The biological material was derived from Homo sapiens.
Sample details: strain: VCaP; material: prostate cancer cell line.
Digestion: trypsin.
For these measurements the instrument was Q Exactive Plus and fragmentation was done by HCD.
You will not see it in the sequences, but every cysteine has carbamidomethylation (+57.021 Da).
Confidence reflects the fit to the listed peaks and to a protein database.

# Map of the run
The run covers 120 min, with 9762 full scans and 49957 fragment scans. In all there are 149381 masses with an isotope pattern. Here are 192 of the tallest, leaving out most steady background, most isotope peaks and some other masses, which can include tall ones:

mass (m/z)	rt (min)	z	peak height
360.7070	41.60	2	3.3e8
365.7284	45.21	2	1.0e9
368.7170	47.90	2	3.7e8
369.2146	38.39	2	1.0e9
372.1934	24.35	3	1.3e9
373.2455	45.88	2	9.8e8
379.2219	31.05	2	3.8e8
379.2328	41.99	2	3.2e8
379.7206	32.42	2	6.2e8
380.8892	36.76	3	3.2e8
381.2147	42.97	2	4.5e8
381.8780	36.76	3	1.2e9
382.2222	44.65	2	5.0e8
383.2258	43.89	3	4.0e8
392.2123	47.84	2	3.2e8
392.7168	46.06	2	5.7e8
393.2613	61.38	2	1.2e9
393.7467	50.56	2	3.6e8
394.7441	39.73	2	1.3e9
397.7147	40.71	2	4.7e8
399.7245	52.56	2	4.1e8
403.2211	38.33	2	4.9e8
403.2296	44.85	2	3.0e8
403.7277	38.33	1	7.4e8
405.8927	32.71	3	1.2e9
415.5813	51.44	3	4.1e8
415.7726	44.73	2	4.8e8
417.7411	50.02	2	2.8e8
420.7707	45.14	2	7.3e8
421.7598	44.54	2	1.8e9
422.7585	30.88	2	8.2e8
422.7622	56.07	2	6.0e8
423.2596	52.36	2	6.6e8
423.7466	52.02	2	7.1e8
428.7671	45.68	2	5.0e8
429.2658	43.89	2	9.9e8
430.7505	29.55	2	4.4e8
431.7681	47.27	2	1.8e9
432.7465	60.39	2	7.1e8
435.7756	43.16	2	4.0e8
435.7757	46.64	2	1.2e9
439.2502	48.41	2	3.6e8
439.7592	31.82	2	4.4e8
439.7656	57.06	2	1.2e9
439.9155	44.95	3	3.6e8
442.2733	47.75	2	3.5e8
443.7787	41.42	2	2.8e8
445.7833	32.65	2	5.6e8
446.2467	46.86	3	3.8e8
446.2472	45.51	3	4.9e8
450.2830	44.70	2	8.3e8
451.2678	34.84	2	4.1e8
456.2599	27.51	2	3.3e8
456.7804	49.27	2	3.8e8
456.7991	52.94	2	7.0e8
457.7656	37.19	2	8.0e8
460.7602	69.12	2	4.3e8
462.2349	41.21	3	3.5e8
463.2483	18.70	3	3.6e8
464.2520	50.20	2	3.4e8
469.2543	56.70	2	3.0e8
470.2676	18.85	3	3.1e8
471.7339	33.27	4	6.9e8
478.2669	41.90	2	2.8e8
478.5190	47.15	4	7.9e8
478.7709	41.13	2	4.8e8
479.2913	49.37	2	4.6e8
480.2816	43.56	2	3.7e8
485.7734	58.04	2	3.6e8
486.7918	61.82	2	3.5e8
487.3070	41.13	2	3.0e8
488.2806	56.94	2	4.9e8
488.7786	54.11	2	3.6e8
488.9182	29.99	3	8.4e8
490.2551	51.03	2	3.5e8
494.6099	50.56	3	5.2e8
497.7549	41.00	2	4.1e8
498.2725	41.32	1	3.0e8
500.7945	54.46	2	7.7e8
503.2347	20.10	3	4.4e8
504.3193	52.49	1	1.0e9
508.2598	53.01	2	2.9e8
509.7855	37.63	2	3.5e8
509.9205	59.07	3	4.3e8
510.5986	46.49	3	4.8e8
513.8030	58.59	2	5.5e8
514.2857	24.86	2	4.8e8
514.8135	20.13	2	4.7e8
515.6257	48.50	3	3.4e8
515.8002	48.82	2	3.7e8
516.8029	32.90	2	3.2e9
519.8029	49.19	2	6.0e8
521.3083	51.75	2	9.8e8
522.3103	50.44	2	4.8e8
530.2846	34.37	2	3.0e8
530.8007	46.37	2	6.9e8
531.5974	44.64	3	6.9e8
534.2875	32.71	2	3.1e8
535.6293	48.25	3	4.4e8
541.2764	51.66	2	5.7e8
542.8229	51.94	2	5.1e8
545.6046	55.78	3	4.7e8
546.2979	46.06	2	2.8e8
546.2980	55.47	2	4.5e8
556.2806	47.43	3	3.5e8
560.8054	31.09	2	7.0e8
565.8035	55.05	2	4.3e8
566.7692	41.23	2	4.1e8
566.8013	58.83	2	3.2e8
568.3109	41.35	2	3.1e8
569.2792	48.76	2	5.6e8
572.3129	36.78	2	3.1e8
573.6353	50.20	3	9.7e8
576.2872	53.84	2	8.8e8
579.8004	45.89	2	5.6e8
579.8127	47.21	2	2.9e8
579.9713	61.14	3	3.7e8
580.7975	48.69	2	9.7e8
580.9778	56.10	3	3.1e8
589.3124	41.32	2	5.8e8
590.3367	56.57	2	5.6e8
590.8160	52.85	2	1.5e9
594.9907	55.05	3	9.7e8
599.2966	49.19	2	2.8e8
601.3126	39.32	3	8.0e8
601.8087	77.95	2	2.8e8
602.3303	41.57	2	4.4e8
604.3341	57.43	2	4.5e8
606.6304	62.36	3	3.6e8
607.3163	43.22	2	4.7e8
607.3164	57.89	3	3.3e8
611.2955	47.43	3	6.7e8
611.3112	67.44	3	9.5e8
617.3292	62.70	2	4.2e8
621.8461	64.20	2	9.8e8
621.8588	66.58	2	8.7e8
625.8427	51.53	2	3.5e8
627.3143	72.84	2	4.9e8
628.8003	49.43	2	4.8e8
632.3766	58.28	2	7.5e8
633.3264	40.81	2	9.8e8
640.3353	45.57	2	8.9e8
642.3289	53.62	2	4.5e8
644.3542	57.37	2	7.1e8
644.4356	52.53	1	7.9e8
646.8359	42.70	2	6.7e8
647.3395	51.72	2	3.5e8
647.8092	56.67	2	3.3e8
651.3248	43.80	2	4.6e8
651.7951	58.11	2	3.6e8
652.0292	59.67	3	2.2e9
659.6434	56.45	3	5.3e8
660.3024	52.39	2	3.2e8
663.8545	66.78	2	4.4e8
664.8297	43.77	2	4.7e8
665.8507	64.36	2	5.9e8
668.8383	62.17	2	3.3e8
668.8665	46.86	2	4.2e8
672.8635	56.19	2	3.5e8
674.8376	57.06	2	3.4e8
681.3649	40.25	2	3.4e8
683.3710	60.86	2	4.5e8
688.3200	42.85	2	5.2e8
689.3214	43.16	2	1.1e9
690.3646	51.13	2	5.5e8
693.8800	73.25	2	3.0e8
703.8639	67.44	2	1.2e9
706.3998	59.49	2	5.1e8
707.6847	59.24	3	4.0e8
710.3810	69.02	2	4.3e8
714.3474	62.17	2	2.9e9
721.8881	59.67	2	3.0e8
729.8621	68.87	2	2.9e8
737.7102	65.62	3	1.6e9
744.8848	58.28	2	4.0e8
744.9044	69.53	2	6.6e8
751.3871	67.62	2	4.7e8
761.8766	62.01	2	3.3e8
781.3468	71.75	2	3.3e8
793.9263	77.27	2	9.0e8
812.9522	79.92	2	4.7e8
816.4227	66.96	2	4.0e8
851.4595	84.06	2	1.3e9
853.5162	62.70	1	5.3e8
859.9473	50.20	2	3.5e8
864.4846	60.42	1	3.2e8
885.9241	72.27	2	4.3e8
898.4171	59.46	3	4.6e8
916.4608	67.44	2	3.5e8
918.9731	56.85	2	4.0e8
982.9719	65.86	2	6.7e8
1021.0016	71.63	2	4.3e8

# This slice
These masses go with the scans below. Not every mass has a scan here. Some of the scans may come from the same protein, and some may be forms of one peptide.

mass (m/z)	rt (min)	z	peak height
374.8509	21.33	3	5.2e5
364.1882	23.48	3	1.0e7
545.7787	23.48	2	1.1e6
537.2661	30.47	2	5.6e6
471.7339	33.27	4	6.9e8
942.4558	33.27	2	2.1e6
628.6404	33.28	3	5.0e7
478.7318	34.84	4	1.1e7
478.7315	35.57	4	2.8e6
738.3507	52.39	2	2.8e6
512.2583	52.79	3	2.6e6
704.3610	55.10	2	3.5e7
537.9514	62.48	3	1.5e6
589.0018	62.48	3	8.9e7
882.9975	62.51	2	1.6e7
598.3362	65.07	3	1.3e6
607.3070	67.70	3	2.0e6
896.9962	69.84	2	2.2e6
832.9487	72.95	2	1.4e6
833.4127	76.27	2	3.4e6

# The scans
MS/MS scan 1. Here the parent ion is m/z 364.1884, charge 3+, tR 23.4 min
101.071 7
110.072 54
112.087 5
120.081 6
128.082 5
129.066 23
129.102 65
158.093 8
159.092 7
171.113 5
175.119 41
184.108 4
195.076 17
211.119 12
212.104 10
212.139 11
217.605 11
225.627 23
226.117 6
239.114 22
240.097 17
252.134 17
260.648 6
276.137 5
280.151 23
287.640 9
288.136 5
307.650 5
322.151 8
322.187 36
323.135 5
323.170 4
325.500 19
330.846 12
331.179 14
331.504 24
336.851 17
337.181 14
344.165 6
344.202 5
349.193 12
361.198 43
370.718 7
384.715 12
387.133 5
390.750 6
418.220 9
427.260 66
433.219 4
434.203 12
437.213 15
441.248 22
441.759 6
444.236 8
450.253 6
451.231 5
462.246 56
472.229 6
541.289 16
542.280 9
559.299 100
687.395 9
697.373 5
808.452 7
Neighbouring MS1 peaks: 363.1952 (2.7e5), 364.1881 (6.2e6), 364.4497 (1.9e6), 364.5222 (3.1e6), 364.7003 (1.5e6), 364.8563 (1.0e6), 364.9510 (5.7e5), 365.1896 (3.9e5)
Fragment assignments:
- a1, 101.071
- immonium R-NH3, 112.087
- y1-NH3, 158.093
- immonium W, 159.092
- y1, 175.119
- b2-H2O, 239.114
- b2-NH3, 240.097
- y4^2, 280.151
- y5^2, 344.202
- y2, 361.198
- b3-NH3, 387.133
- y3-H2O, 444.236
- y3, 462.246
- y4-H2O, 541.289
- y4, 559.299
- y5, 687.395
Sequence: QQM[Oxidation]KPTWR (0.99)
Source protein: Xaa-Arg dipeptidase (PM20D2, Q8IYS1)

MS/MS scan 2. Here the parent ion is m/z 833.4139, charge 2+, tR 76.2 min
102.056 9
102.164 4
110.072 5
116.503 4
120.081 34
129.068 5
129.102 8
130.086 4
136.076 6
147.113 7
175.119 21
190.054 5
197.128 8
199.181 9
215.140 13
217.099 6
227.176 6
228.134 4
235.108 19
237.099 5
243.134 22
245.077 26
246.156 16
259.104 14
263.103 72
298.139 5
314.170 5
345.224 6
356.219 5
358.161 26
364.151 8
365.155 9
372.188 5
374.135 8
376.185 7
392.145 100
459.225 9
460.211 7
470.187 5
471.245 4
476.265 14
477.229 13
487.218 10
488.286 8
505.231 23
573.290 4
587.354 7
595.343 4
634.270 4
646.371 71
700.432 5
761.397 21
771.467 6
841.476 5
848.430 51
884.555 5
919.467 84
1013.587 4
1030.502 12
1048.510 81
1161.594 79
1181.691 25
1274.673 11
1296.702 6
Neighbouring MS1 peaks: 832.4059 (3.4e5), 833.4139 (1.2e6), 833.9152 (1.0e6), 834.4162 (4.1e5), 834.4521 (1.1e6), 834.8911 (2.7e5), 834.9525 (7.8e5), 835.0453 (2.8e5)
Fragment assignments:
- immonium E, 102.056
- immonium F, 120.081
- y1, 175.119
- IL-CO internal, 199.181
- EI-CO internal, 215.140
- IL internal, 227.176
- a2, 235.108
- EI internal, 243.134
- DE internal, 245.077
- y2, 246.156
- b2, 263.103
- LEA internal, 314.170
- y3, 345.224
- EIL internal, 356.219
- DEI internal, 358.161
- a3, 364.151
- b3-H2O, 374.135
- b3, 392.145
- DEIL internal, 471.245
- y4, 476.265
- b4-H2O, 487.218
- b4, 505.231
- y6, 646.371
- y7, 761.397
- y8, 848.430
- y9, 919.467
- y10-H2O, 1030.502
- y10, 1048.510
- y11, 1161.594
- y12, 1274.673
Sequence: FDEILEASDGIMVAR (0.99)
Source protein: Pyruvate kinase PKM (PKM, P14618)

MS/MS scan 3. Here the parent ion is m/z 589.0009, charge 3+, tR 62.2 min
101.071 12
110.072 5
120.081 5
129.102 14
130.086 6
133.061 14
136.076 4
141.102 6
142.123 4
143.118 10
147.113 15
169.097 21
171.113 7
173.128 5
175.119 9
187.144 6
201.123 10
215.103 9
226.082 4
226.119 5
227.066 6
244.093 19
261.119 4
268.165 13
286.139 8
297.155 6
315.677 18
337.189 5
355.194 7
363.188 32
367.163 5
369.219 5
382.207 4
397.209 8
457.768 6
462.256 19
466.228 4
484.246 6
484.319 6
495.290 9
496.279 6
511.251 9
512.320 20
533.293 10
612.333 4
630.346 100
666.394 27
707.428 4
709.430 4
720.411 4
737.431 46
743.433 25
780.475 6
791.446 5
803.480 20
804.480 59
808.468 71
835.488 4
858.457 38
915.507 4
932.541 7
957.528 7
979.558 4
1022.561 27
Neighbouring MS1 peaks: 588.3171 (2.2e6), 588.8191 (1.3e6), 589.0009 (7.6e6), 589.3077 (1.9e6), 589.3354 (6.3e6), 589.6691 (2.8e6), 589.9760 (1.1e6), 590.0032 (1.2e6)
Fragment assignments:
- y1-H2O, 129.102
- y1-NH3, 130.086
- AV-CO internal, 143.118
- y1, 147.113
- b2-NH3, 169.097
- AV internal, 171.113
- VD internal, 215.103
- PGA internal, 226.119
- b3-NH3, 268.165
- AVD internal, 286.139
- PGAA internal, 297.155
- y6^2, 315.677
- y3, 363.188
- b8^2, 369.219
- b4-NH3, 382.207
- DLPA internal, 397.209
- y4, 462.256
- b5-NH3, 495.290
- PGAAVD internal, 511.251
- b5, 512.320
- y5, 533.293
- y6-H2O, 612.333
- y6, 630.346
- b7, 666.394
- b8-NH3, 720.411
- b8, 737.431
- y7, 743.433
- a9, 780.475
- b9-NH3, 791.446
- b9, 808.468
- y8, 858.457
- y9, 957.528
- b11, 1022.561
Sequence: KGVNLPGAAVDLPAVSEK (0.99)
Source protein: Pyruvate kinase PKM (PKM, P14618)

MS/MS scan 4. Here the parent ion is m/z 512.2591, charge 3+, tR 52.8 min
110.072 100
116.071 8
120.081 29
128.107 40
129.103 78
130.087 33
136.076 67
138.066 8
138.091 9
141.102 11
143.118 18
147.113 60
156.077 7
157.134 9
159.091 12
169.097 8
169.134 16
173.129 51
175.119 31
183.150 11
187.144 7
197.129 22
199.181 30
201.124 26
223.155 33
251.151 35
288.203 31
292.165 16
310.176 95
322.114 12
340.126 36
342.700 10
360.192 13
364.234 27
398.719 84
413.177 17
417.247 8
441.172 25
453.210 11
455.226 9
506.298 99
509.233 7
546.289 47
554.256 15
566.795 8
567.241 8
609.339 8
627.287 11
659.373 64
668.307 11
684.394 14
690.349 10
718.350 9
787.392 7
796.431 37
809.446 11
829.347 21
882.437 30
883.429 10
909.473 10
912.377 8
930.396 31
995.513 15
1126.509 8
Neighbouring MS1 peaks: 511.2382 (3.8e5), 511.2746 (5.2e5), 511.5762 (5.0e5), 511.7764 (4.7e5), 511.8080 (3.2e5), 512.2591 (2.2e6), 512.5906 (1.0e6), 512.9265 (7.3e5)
Fragment assignments:
- immonium H, 110.072
- immonium F, 120.081
- y1-H2O, 129.103
- y1-NH3, 130.087
- immonium Y, 136.076
- y1, 147.113
- a2, 173.129
- b2, 201.124
- y2-H2O, 292.165
- y2, 310.176
- SDH-H2O internal, 322.114
- SDH internal, 340.126
- PVY internal, 360.192
- TSDH internal, 441.172
- SDHI internal, 453.210
- y4, 506.298
- y9^2, 566.795
- y12^2, 718.350
- y7, 882.437
- y8, 995.513
- b10, 1126.509
Sequence: VTSDHINFDPVYK (0.99)
Source protein: Interleukin-6 receptor subunit beta (IL6ST, P40189)
Probable co-eluting peptide: LLHIEELR, 2+, precursor 511.80. Ions: y1 175.119, y2 288.203, b3 364.234, y3 417.247, y4 546.289, y5 659.373, y6 796.431

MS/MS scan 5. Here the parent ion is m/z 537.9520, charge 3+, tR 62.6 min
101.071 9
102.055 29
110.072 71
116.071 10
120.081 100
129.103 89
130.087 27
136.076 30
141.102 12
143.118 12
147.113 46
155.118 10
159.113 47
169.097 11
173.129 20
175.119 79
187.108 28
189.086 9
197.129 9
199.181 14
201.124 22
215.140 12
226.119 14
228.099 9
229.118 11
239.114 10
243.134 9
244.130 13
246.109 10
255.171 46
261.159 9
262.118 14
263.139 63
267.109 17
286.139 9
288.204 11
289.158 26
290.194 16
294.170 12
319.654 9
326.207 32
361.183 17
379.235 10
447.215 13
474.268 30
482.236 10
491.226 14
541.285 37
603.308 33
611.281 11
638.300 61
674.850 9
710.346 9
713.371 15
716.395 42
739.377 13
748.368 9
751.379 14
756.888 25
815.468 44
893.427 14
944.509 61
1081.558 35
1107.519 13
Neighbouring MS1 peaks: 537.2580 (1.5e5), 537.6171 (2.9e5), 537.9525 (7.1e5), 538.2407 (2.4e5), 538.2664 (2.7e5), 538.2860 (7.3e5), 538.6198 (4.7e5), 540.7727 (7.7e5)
Fragment assignments:
- immonium E, 102.055
- immonium H, 110.072
- a2, 159.113
- b2-H2O, 169.097
- y1, 175.119
- b2, 187.108
- GSV-H2O internal, 226.119
- STG-H2O internal, 228.099
- GSV internal, 244.130
- STG internal, 246.109
- y3, 361.183
- y4, 474.268
- y9^2, 541.285
- y5, 603.308
- y13^2, 713.371
- y6, 716.395
- y14-NH3^2, 748.368
- y14^2, 756.888
- y7, 815.468
- y8, 944.509
- y9, 1081.558
Sequence: VSTGSVHEVLELADR (0.99)
Source protein: Kelch-like protein 11 (KLHL11, Q9NVR0)

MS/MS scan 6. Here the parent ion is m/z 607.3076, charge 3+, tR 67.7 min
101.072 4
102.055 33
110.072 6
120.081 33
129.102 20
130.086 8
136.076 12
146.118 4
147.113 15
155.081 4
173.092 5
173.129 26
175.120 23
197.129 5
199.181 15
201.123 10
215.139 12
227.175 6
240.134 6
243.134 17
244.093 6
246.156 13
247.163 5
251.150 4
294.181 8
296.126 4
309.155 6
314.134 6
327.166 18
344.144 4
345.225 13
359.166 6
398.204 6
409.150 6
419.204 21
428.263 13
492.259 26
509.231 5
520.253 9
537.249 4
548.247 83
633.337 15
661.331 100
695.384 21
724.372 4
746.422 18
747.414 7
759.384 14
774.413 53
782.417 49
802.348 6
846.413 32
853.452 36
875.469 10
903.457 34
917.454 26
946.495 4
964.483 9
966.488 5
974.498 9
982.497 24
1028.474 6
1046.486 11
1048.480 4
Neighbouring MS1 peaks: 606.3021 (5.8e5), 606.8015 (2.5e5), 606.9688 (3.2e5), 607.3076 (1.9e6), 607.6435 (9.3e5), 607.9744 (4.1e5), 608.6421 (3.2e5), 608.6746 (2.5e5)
Compared with scan 2, this peptide measures about 154.09 Da heavier. Recurring here: that scan's y1, y2 and y3.
Fragment assignments:
- immonium E, 102.055
- immonium F, 120.081
- y1, 175.120
- IL-CO internal, 199.181
- EI-CO internal, 215.139
- IL internal, 227.175
- EI internal, 243.134
- y2, 246.156
- y3, 345.225
- b3, 419.204
- y4-CH4SO, 428.263
- y4, 492.259
- a4, 520.253
- b4, 548.247
- a5, 633.337
- b5, 661.331
- y7-CH4SO, 695.384
- a6, 746.422
- y7, 759.384
- b6, 774.413
- y8-CH4SO, 782.417
- y8, 846.413
- y9-CH4SO, 853.452
- b7, 903.457
- y9, 917.454
- a8, 946.495
- b8, 974.498
- y10-CH4SO, 982.497
- y10-H2O, 1028.474
- y10, 1046.486
Sequence: RFDEILEASD[Dehydrated]GIM[Oxidation]VAR (0.85)
Source protein: Pyruvate kinase PKM (PKM, P14618)

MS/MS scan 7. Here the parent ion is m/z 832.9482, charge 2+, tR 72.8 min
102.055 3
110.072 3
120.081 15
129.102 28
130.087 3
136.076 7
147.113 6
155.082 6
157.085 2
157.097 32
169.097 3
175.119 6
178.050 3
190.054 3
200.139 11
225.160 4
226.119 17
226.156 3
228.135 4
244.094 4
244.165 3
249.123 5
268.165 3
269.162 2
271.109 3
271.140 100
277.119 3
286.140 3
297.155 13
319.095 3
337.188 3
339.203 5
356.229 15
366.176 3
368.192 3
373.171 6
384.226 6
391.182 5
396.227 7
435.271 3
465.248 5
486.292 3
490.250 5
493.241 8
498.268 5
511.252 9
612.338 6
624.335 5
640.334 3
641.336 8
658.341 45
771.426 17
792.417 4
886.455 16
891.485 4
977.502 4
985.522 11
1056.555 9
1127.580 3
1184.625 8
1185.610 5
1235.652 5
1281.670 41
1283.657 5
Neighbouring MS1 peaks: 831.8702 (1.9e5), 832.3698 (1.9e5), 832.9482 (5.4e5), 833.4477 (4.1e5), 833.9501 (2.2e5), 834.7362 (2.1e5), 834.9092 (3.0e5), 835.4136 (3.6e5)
Fragment assignments:
- immonium E, 102.055
- a2, 129.102
- y1-NH3, 130.087
- y1, 147.113
- PG internal, 155.082
- b2, 157.097
- PA internal, 169.097
- NL-CO internal, 200.139
- PGA internal, 226.119
- NL internal, 228.135
- LPG internal, 268.165
- b3, 271.140
- AVD internal, 286.140
- PGAA internal, 297.155
- LPGA internal, 339.203
- a4, 356.229
- y3-H2O, 373.171
- b4, 384.226
- y3, 391.182
- PGAAV internal, 396.227
- y4, 490.250
- PGAAVD internal, 511.252
- y6-H2O, 640.334
- y13^2, 641.336
- y6, 658.341
- y7, 771.426
- y8, 886.455
- y9, 985.522
- y10, 1056.555
- y12, 1184.625
- y13, 1281.670
Sequence: GVNLPGAAVDLPAVS[Formyl]EK (0.75)
Source protein: Pyruvate kinase PKM (PKM, P14618), if the peptide is right

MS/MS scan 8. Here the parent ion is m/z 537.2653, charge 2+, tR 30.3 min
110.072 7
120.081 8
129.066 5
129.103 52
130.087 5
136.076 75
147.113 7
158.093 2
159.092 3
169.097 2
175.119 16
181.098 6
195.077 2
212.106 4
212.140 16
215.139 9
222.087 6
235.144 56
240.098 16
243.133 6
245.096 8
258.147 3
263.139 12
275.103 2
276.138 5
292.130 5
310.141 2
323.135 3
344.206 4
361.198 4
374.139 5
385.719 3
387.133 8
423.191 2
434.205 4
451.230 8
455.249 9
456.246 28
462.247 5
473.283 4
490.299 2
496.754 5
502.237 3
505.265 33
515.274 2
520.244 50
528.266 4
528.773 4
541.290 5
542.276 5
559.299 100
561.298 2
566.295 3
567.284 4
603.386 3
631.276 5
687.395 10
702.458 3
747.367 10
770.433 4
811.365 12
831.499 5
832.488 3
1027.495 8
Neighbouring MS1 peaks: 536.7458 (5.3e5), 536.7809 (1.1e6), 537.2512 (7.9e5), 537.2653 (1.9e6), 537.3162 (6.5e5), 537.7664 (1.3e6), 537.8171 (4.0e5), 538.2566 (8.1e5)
Against scan 1, this peptide measures about 17.03 Da lighter. Shared peaks include that scan's y1, y2, y3, y4 and y5.
Fragment assignments:
- y1-NH3, 158.093
- immonium W, 159.092
- y1, 175.119
- a2, 212.106
- b2-H2O, 222.087
- b2, 240.098
- b3-CH4SO, 323.135
- y2, 361.198
- b3, 387.133
- b4-CH4SO, 451.230
- y3, 462.247
- precursor-CH4SO^2, 505.265
- y4-H2O, 541.290
- y4-NH3, 542.276
- y4, 559.299
- y5, 687.395
- y6-CH4SO, 770.433
Sequence: [Gln->pyro-Glu]-QQM[Oxidation]KPTWR (0.99)
Source protein: Xaa-Arg dipeptidase (PM20D2, Q8IYS1)

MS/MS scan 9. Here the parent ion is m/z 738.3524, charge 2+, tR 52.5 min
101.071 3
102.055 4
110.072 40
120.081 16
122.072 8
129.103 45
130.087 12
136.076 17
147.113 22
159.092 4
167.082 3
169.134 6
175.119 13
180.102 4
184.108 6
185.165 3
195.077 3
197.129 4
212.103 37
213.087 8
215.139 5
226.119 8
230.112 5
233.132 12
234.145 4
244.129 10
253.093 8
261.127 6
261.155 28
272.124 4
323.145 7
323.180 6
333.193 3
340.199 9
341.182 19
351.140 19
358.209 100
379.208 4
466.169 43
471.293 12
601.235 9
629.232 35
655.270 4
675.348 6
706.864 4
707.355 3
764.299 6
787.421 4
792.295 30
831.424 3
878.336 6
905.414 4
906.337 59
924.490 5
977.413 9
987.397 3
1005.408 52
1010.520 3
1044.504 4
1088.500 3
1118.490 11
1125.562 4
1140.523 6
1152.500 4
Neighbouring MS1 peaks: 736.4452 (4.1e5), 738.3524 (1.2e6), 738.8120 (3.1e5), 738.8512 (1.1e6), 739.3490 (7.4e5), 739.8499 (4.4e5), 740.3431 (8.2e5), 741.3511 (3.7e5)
Fragment assignments:
- immonium H, 110.072
- y1-H2O, 129.103
- y1-NH3, 130.087
- immonium Y, 136.076
- y1, 147.113
- PN-CO internal, 184.108
- PN internal, 212.103
- y2-NH3, 244.129
- HD internal, 253.093
- y2, 261.155
- a4, 323.145
- y3-H2O, 340.199
- y3-NH3, 341.182
- b4, 351.140
- y3, 358.209
- b5, 466.169
- y4, 471.293
- a6, 601.235
- b6, 629.232
- a7, 764.299
- b7, 792.295
- b8, 906.337
- a9, 977.413
- b9-H2O, 987.397
- b9, 1005.408
- b10, 1118.490
- y9, 1125.562
Sequence: [Formyl]-GGAHDYYNVLPNK (0.85)
Source protein: Xaa-Arg dipeptidase (PM20D2, Q8IYS1)

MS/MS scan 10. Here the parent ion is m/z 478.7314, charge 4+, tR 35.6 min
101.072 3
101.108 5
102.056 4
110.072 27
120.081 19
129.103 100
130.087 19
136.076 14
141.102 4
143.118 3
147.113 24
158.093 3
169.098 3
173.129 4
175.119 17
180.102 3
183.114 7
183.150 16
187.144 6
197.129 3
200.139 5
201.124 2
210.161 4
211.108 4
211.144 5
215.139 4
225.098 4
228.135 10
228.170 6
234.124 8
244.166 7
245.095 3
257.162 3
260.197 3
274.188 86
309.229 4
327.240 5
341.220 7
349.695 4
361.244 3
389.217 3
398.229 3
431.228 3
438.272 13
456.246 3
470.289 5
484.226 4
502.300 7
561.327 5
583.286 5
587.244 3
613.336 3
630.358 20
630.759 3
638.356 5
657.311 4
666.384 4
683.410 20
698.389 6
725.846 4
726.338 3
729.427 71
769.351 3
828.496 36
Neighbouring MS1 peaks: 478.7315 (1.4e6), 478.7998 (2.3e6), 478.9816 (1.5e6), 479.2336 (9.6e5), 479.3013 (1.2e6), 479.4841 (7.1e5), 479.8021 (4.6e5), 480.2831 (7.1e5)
Fragment assignments:
- immonium K, 101.108
- immonium E, 102.056
- immonium H, 110.072
- immonium F, 120.081
- y1-H2O, 129.103
- y1-NH3, 130.087
- immonium Y, 136.076
- y1, 147.113
- a2, 200.139
- b2-NH3, 211.108
- b2, 228.135
- y2, 260.197
- y6^2, 349.695
- y3, 361.244
- y7^2, 431.228
- y12^3, 484.226
- y5, 561.327
- y11^2, 657.311
- y6, 698.389
- y12^2, 725.846
- y13^2, 769.351
Sequence: LNFSHGT[Formyl]HEYHAETIK (0.80)
Source protein: Pyruvate kinase PKM (PKM, P14618), if the peptide is right

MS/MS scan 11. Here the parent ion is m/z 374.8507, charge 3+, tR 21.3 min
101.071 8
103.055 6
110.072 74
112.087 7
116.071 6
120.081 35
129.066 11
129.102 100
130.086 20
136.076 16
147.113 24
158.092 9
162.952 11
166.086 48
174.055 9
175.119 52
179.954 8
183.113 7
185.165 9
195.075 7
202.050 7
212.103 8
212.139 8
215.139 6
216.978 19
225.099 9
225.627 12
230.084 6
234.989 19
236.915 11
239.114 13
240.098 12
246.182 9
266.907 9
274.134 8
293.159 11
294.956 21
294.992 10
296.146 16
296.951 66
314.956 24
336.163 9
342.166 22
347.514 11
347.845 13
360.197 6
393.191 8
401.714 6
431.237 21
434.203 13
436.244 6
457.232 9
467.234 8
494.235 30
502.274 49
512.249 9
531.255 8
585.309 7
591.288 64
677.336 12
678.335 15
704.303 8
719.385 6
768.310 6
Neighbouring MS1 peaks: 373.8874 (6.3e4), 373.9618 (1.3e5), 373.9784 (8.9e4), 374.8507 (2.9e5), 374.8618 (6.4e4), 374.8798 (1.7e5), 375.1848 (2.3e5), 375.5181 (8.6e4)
Against scan 1, this peptide measures about 31.99 Da heavier. Shared peaks include scan 1's y1. Moved by the same mass, divided by the ion's charge: that scan's y2 to 393.191, y3 to 494.235, y4 to 591.288, y4^2 to 296.146, y5 to 719.385.
Fragment assignments:
- a1, 101.071
- immonium R-NH3, 112.087
- y1-NH3, 158.092
- y1, 175.119
- b2-H2O, 239.114
- b2-NH3, 240.098
- y4^2, 296.146
- y5^2, 360.197
- y2, 393.191
- y3, 494.235
- y4, 591.288
- y5, 719.385
Sequence: QQM[Oxidation]KPTW[Dioxidation]R (0.90)
Source protein: Xaa-Arg dipeptidase (PM20D2, Q8IYS1)

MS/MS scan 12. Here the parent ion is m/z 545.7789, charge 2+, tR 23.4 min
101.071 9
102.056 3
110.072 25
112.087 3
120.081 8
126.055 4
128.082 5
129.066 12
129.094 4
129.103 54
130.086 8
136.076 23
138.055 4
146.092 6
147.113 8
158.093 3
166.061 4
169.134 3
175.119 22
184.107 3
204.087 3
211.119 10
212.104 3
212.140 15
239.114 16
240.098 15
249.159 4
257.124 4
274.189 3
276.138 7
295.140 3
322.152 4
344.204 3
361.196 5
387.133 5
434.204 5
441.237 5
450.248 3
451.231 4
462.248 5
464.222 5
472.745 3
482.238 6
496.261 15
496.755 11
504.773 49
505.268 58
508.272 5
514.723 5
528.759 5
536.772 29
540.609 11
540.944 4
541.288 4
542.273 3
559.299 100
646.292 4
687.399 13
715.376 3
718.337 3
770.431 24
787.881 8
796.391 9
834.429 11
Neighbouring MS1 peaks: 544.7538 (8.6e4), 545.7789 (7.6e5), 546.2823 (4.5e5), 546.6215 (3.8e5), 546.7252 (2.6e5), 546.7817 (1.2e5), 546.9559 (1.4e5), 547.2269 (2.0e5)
The same neutral mass as scan 1, at another charge and at about the same time. The peaks in common include scan 1's y1, y2, y3, y4, y5 and y5^2.
Fragment assignments:
- a1, 101.071
- immonium R-NH3, 112.087
- y1-NH3, 158.093
- y1, 175.119
- b2-H2O, 239.114
- b2-NH3, 240.098
- b2, 257.124
- y5^2, 344.204
- y2, 361.196
- b3-NH3, 387.133
- y3, 462.248
- y7-H2O^2, 472.745
- precursor-H2O^2, 536.772
- y4-H2O, 541.288
- y4-NH3, 542.273
- y4, 559.299
- y5, 687.399
- y6-CH4SO, 770.431
- y6, 834.429
Sequence: QQM[Oxidation]KPTWR (0.99)
Source protein: Xaa-Arg dipeptidase (PM20D2, Q8IYS1)

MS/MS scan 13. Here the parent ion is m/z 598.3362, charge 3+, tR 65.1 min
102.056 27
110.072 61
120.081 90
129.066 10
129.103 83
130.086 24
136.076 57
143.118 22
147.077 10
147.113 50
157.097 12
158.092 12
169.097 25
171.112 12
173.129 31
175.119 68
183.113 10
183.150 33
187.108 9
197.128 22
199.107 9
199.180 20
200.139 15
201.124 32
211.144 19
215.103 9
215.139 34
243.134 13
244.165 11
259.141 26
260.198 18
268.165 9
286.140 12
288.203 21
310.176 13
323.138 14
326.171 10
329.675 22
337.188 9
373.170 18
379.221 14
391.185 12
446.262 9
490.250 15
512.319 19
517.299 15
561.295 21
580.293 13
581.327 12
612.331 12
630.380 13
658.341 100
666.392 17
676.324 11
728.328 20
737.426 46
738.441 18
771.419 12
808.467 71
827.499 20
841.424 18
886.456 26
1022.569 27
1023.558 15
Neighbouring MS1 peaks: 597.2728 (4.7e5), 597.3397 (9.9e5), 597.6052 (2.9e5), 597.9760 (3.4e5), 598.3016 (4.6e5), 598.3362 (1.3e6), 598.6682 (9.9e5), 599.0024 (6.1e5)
Compared with scan 3, this peptide measures about 28.01 Da heavier. The peaks in common include scan 3's b5, b7, b8, b9, b11 and y1. Shifted by that mass, divided by the ion's charge: that scan's y3 to 391.185, y4 to 490.250, y5 to 561.295, y6 to 658.341, y6^2 to 329.675.
Fragment assignments:
- immonium E, 102.056
- y1-H2O, 129.103
- y1-NH3, 130.086
- y1, 147.113
- b2-NH3, 169.097
- b3-NH3, 268.165
- AVD internal, 286.140
- DLP internal, 326.171
- y6^2, 329.675
- y3-H2O, 373.170
- y3, 391.185
- y4, 490.250
- b5, 512.319
- y5, 561.295
- y6, 658.341
- b7, 666.392
- b8, 737.426
- y7, 771.419
- b9, 808.467
- y8, 886.456
- b11, 1022.569
Sequence: KGVNLPGAAVDLPAVS[Formyl]EK (0.70)
Source protein: Pyruvate kinase PKM (PKM, P14618), if the peptide is right

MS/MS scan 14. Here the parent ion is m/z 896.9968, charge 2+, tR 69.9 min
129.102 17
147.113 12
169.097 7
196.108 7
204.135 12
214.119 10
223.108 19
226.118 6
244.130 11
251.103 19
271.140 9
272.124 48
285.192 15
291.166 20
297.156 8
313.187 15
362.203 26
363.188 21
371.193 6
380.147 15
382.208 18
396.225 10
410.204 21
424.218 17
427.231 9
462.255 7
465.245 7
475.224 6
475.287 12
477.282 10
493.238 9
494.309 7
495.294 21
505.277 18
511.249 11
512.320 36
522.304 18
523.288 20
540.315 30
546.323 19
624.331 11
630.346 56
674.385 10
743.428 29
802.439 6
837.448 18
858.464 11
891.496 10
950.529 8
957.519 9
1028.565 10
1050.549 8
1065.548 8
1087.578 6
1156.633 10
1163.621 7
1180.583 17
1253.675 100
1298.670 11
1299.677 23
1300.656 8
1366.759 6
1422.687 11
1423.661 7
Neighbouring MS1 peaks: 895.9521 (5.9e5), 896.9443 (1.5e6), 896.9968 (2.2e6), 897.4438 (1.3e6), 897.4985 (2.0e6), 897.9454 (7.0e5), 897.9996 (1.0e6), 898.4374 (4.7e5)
Fragment assignments:
- a1, 129.102
- y1, 147.113
- PA internal, 169.097
- b2-H2O, 196.108
- b2, 214.119
- PGA internal, 226.118
- GVN internal, 271.140
- a3, 285.192
- PGAA internal, 297.156
- b3, 313.187
- y3, 363.188
- NLPG internal, 382.208
- PGAAV internal, 396.225
- b4-NH3, 410.204
- b4, 427.231
- y4, 462.255
- PGAAVD internal, 511.249
- a5, 512.320
- b5-H2O, 522.304
- b5-NH3, 523.288
- b5, 540.315
- y6, 630.346
- y7, 743.428
- y8, 858.464
- y9, 957.519
- y10, 1028.565
- b11, 1050.549
- y13, 1253.675
- y14, 1366.759
Sequence: [Formyl]-KGVNLPGAAVDLPAVSEK (0.50); K[Formyl]GVNLPGAAVDLPAVSEK (0.35)
Source protein: Pyruvate kinase PKM (PKM, P14618)

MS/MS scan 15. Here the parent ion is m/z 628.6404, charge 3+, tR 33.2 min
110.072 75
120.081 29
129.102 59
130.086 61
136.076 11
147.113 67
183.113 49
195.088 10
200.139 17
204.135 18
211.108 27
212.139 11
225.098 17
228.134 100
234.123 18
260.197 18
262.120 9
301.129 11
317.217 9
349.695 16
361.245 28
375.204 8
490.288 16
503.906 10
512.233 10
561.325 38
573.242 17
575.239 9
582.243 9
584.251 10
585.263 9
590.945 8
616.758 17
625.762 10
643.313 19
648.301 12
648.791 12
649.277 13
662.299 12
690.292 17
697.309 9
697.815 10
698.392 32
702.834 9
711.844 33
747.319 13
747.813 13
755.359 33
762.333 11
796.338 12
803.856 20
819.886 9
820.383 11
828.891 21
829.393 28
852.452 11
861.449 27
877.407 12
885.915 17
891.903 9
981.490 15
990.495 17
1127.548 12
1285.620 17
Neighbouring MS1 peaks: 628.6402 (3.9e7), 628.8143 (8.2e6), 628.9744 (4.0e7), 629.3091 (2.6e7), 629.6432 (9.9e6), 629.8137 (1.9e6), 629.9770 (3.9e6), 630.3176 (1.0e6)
Fragment assignments:
- immonium H, 110.072
- immonium F, 120.081
- y1-H2O, 129.102
- y1-NH3, 130.086
- immonium Y, 136.076
- y1, 147.113
- HG internal, 195.088
- a2, 200.139
- b2-NH3, 211.108
- SH internal, 225.098
- b2, 228.134
- NF-CO internal, 234.123
- y2, 260.197
- NF internal, 262.120
- YH internal, 301.129
- y6^2, 349.695
- y3, 361.245
- b3, 375.204
- y4, 490.288
- y13^3, 503.906
- b9^2, 512.233
- y5, 561.325
- y15^3, 590.945
- y11^2, 643.313
- b11^2, 662.299
- b12^2, 697.815
- y12-H2O^2, 702.834
- y12^2, 711.844
- y13^2, 755.359
- b13^2, 762.333
- b14-H2O^2, 803.856
- y14-H2O^2, 819.886
- y14-NH3^2, 820.383
- y14^2, 828.891
- y14^2 M+1, 829.393
- y7, 861.449
- y15^2, 885.915
- y8, 990.495
- y9, 1127.548
- y11, 1285.620
Sequence: LNFSHGTHEYHAETIK (0.99)
Source protein: Pyruvate kinase PKM (PKM, P14618)

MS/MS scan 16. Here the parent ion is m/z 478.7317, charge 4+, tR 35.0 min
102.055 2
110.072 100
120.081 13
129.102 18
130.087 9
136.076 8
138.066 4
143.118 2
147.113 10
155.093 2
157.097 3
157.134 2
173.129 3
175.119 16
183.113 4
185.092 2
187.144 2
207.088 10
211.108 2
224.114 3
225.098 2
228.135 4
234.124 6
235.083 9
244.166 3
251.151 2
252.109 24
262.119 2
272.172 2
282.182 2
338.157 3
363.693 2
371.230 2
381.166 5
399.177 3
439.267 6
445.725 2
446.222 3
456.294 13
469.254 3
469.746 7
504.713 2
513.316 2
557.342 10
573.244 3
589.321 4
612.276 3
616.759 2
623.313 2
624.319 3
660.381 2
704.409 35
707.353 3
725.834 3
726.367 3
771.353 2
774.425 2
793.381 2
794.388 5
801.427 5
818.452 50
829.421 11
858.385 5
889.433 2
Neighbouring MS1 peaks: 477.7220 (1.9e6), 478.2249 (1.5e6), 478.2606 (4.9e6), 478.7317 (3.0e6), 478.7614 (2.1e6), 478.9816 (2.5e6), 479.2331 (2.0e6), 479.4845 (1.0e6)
Fragment assignments:
- immonium E, 102.055
- immonium H, 110.072
- immonium F, 120.081
- y1-H2O, 129.102
- y1-NH3, 130.087
- immonium Y, 136.076
- y1, 147.113
- b2-NH3, 211.108
- b2, 228.135
- y6^2, 363.693
- y3-H2O, 371.230
- y5, 589.321
- y12^2, 725.834
- y6, 726.367
- y7, 889.433
Sequence: LNFSHGTHEYHAET[Formyl]IK (0.40)
Source protein: Pyruvate kinase PKM (PKM, P14618), if the peptide is right

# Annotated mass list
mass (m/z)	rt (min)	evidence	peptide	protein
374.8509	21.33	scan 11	QQM[Oxidation]KPTW[Dioxidation]R	PM20D2
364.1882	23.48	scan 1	QQM[Oxidation]KPTWR	PM20D2
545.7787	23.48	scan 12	QQM[Oxidation]KPTWR	PM20D2
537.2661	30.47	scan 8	[Gln->pyro-Glu]-QQM[Oxidation]KPTWR	PM20D2
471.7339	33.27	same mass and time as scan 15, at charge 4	LNFSHGTHEYHAETIK	PKM
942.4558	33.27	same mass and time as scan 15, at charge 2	LNFSHGTHEYHAETIK	PKM
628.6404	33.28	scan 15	LNFSHGTHEYHAETIK	PKM
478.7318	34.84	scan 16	LNFSHGTHEYHAET[Formyl]IK (only a guess)	PKM, if the peptide is right
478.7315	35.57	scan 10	LNFSHGT[Formyl]HEYHAETIK (uncertain)	PKM, if the peptide is right
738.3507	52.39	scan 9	[Formyl]-GGAHDYYNVLPNK	PM20D2
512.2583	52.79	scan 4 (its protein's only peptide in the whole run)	VTSDHINFDPVYK	IL6ST (rests on one peptide)
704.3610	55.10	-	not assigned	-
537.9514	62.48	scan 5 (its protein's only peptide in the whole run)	VSTGSVHEVLELADR	KLHL11 (rests on one peptide)
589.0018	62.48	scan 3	KGVNLPGAAVDLPAVSEK	PKM
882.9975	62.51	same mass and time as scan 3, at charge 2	KGVNLPGAAVDLPAVSEK	PKM
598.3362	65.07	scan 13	KGVNLPGAAVDLPAVS[Formyl]EK (uncertain)	PKM, if the peptide is right
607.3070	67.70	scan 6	RFDEILEASD[Dehydrated]GIM[Oxidation]VAR	PKM
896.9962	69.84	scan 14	[Formyl]-KGVNLPGAAVDLPAVSEK (site uncertain)	PKM
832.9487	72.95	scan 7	GVNLPGAAVDLPAVS[Formyl]EK (uncertain)	PKM, if the peptide is right
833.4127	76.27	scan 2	FDEILEASDGIMVAR	PKM

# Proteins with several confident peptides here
- Scans 1, 8, 9, 11 and 12: 2 peptides of Xaa-Arg dipeptidase (PM20D2, Q8IYS1). These scans cover residues 243-250 and 309-321 of its 436 residues.
- Scans 2, 3, 6, 14 and 15: 4 peptides of Pyruvate kinase PKM (PKM, P14618). These scans cover residues 74-89, 207-224 and 279-294 of its 531 residues. Scans 7, 10, 13 and 16 may belong here too.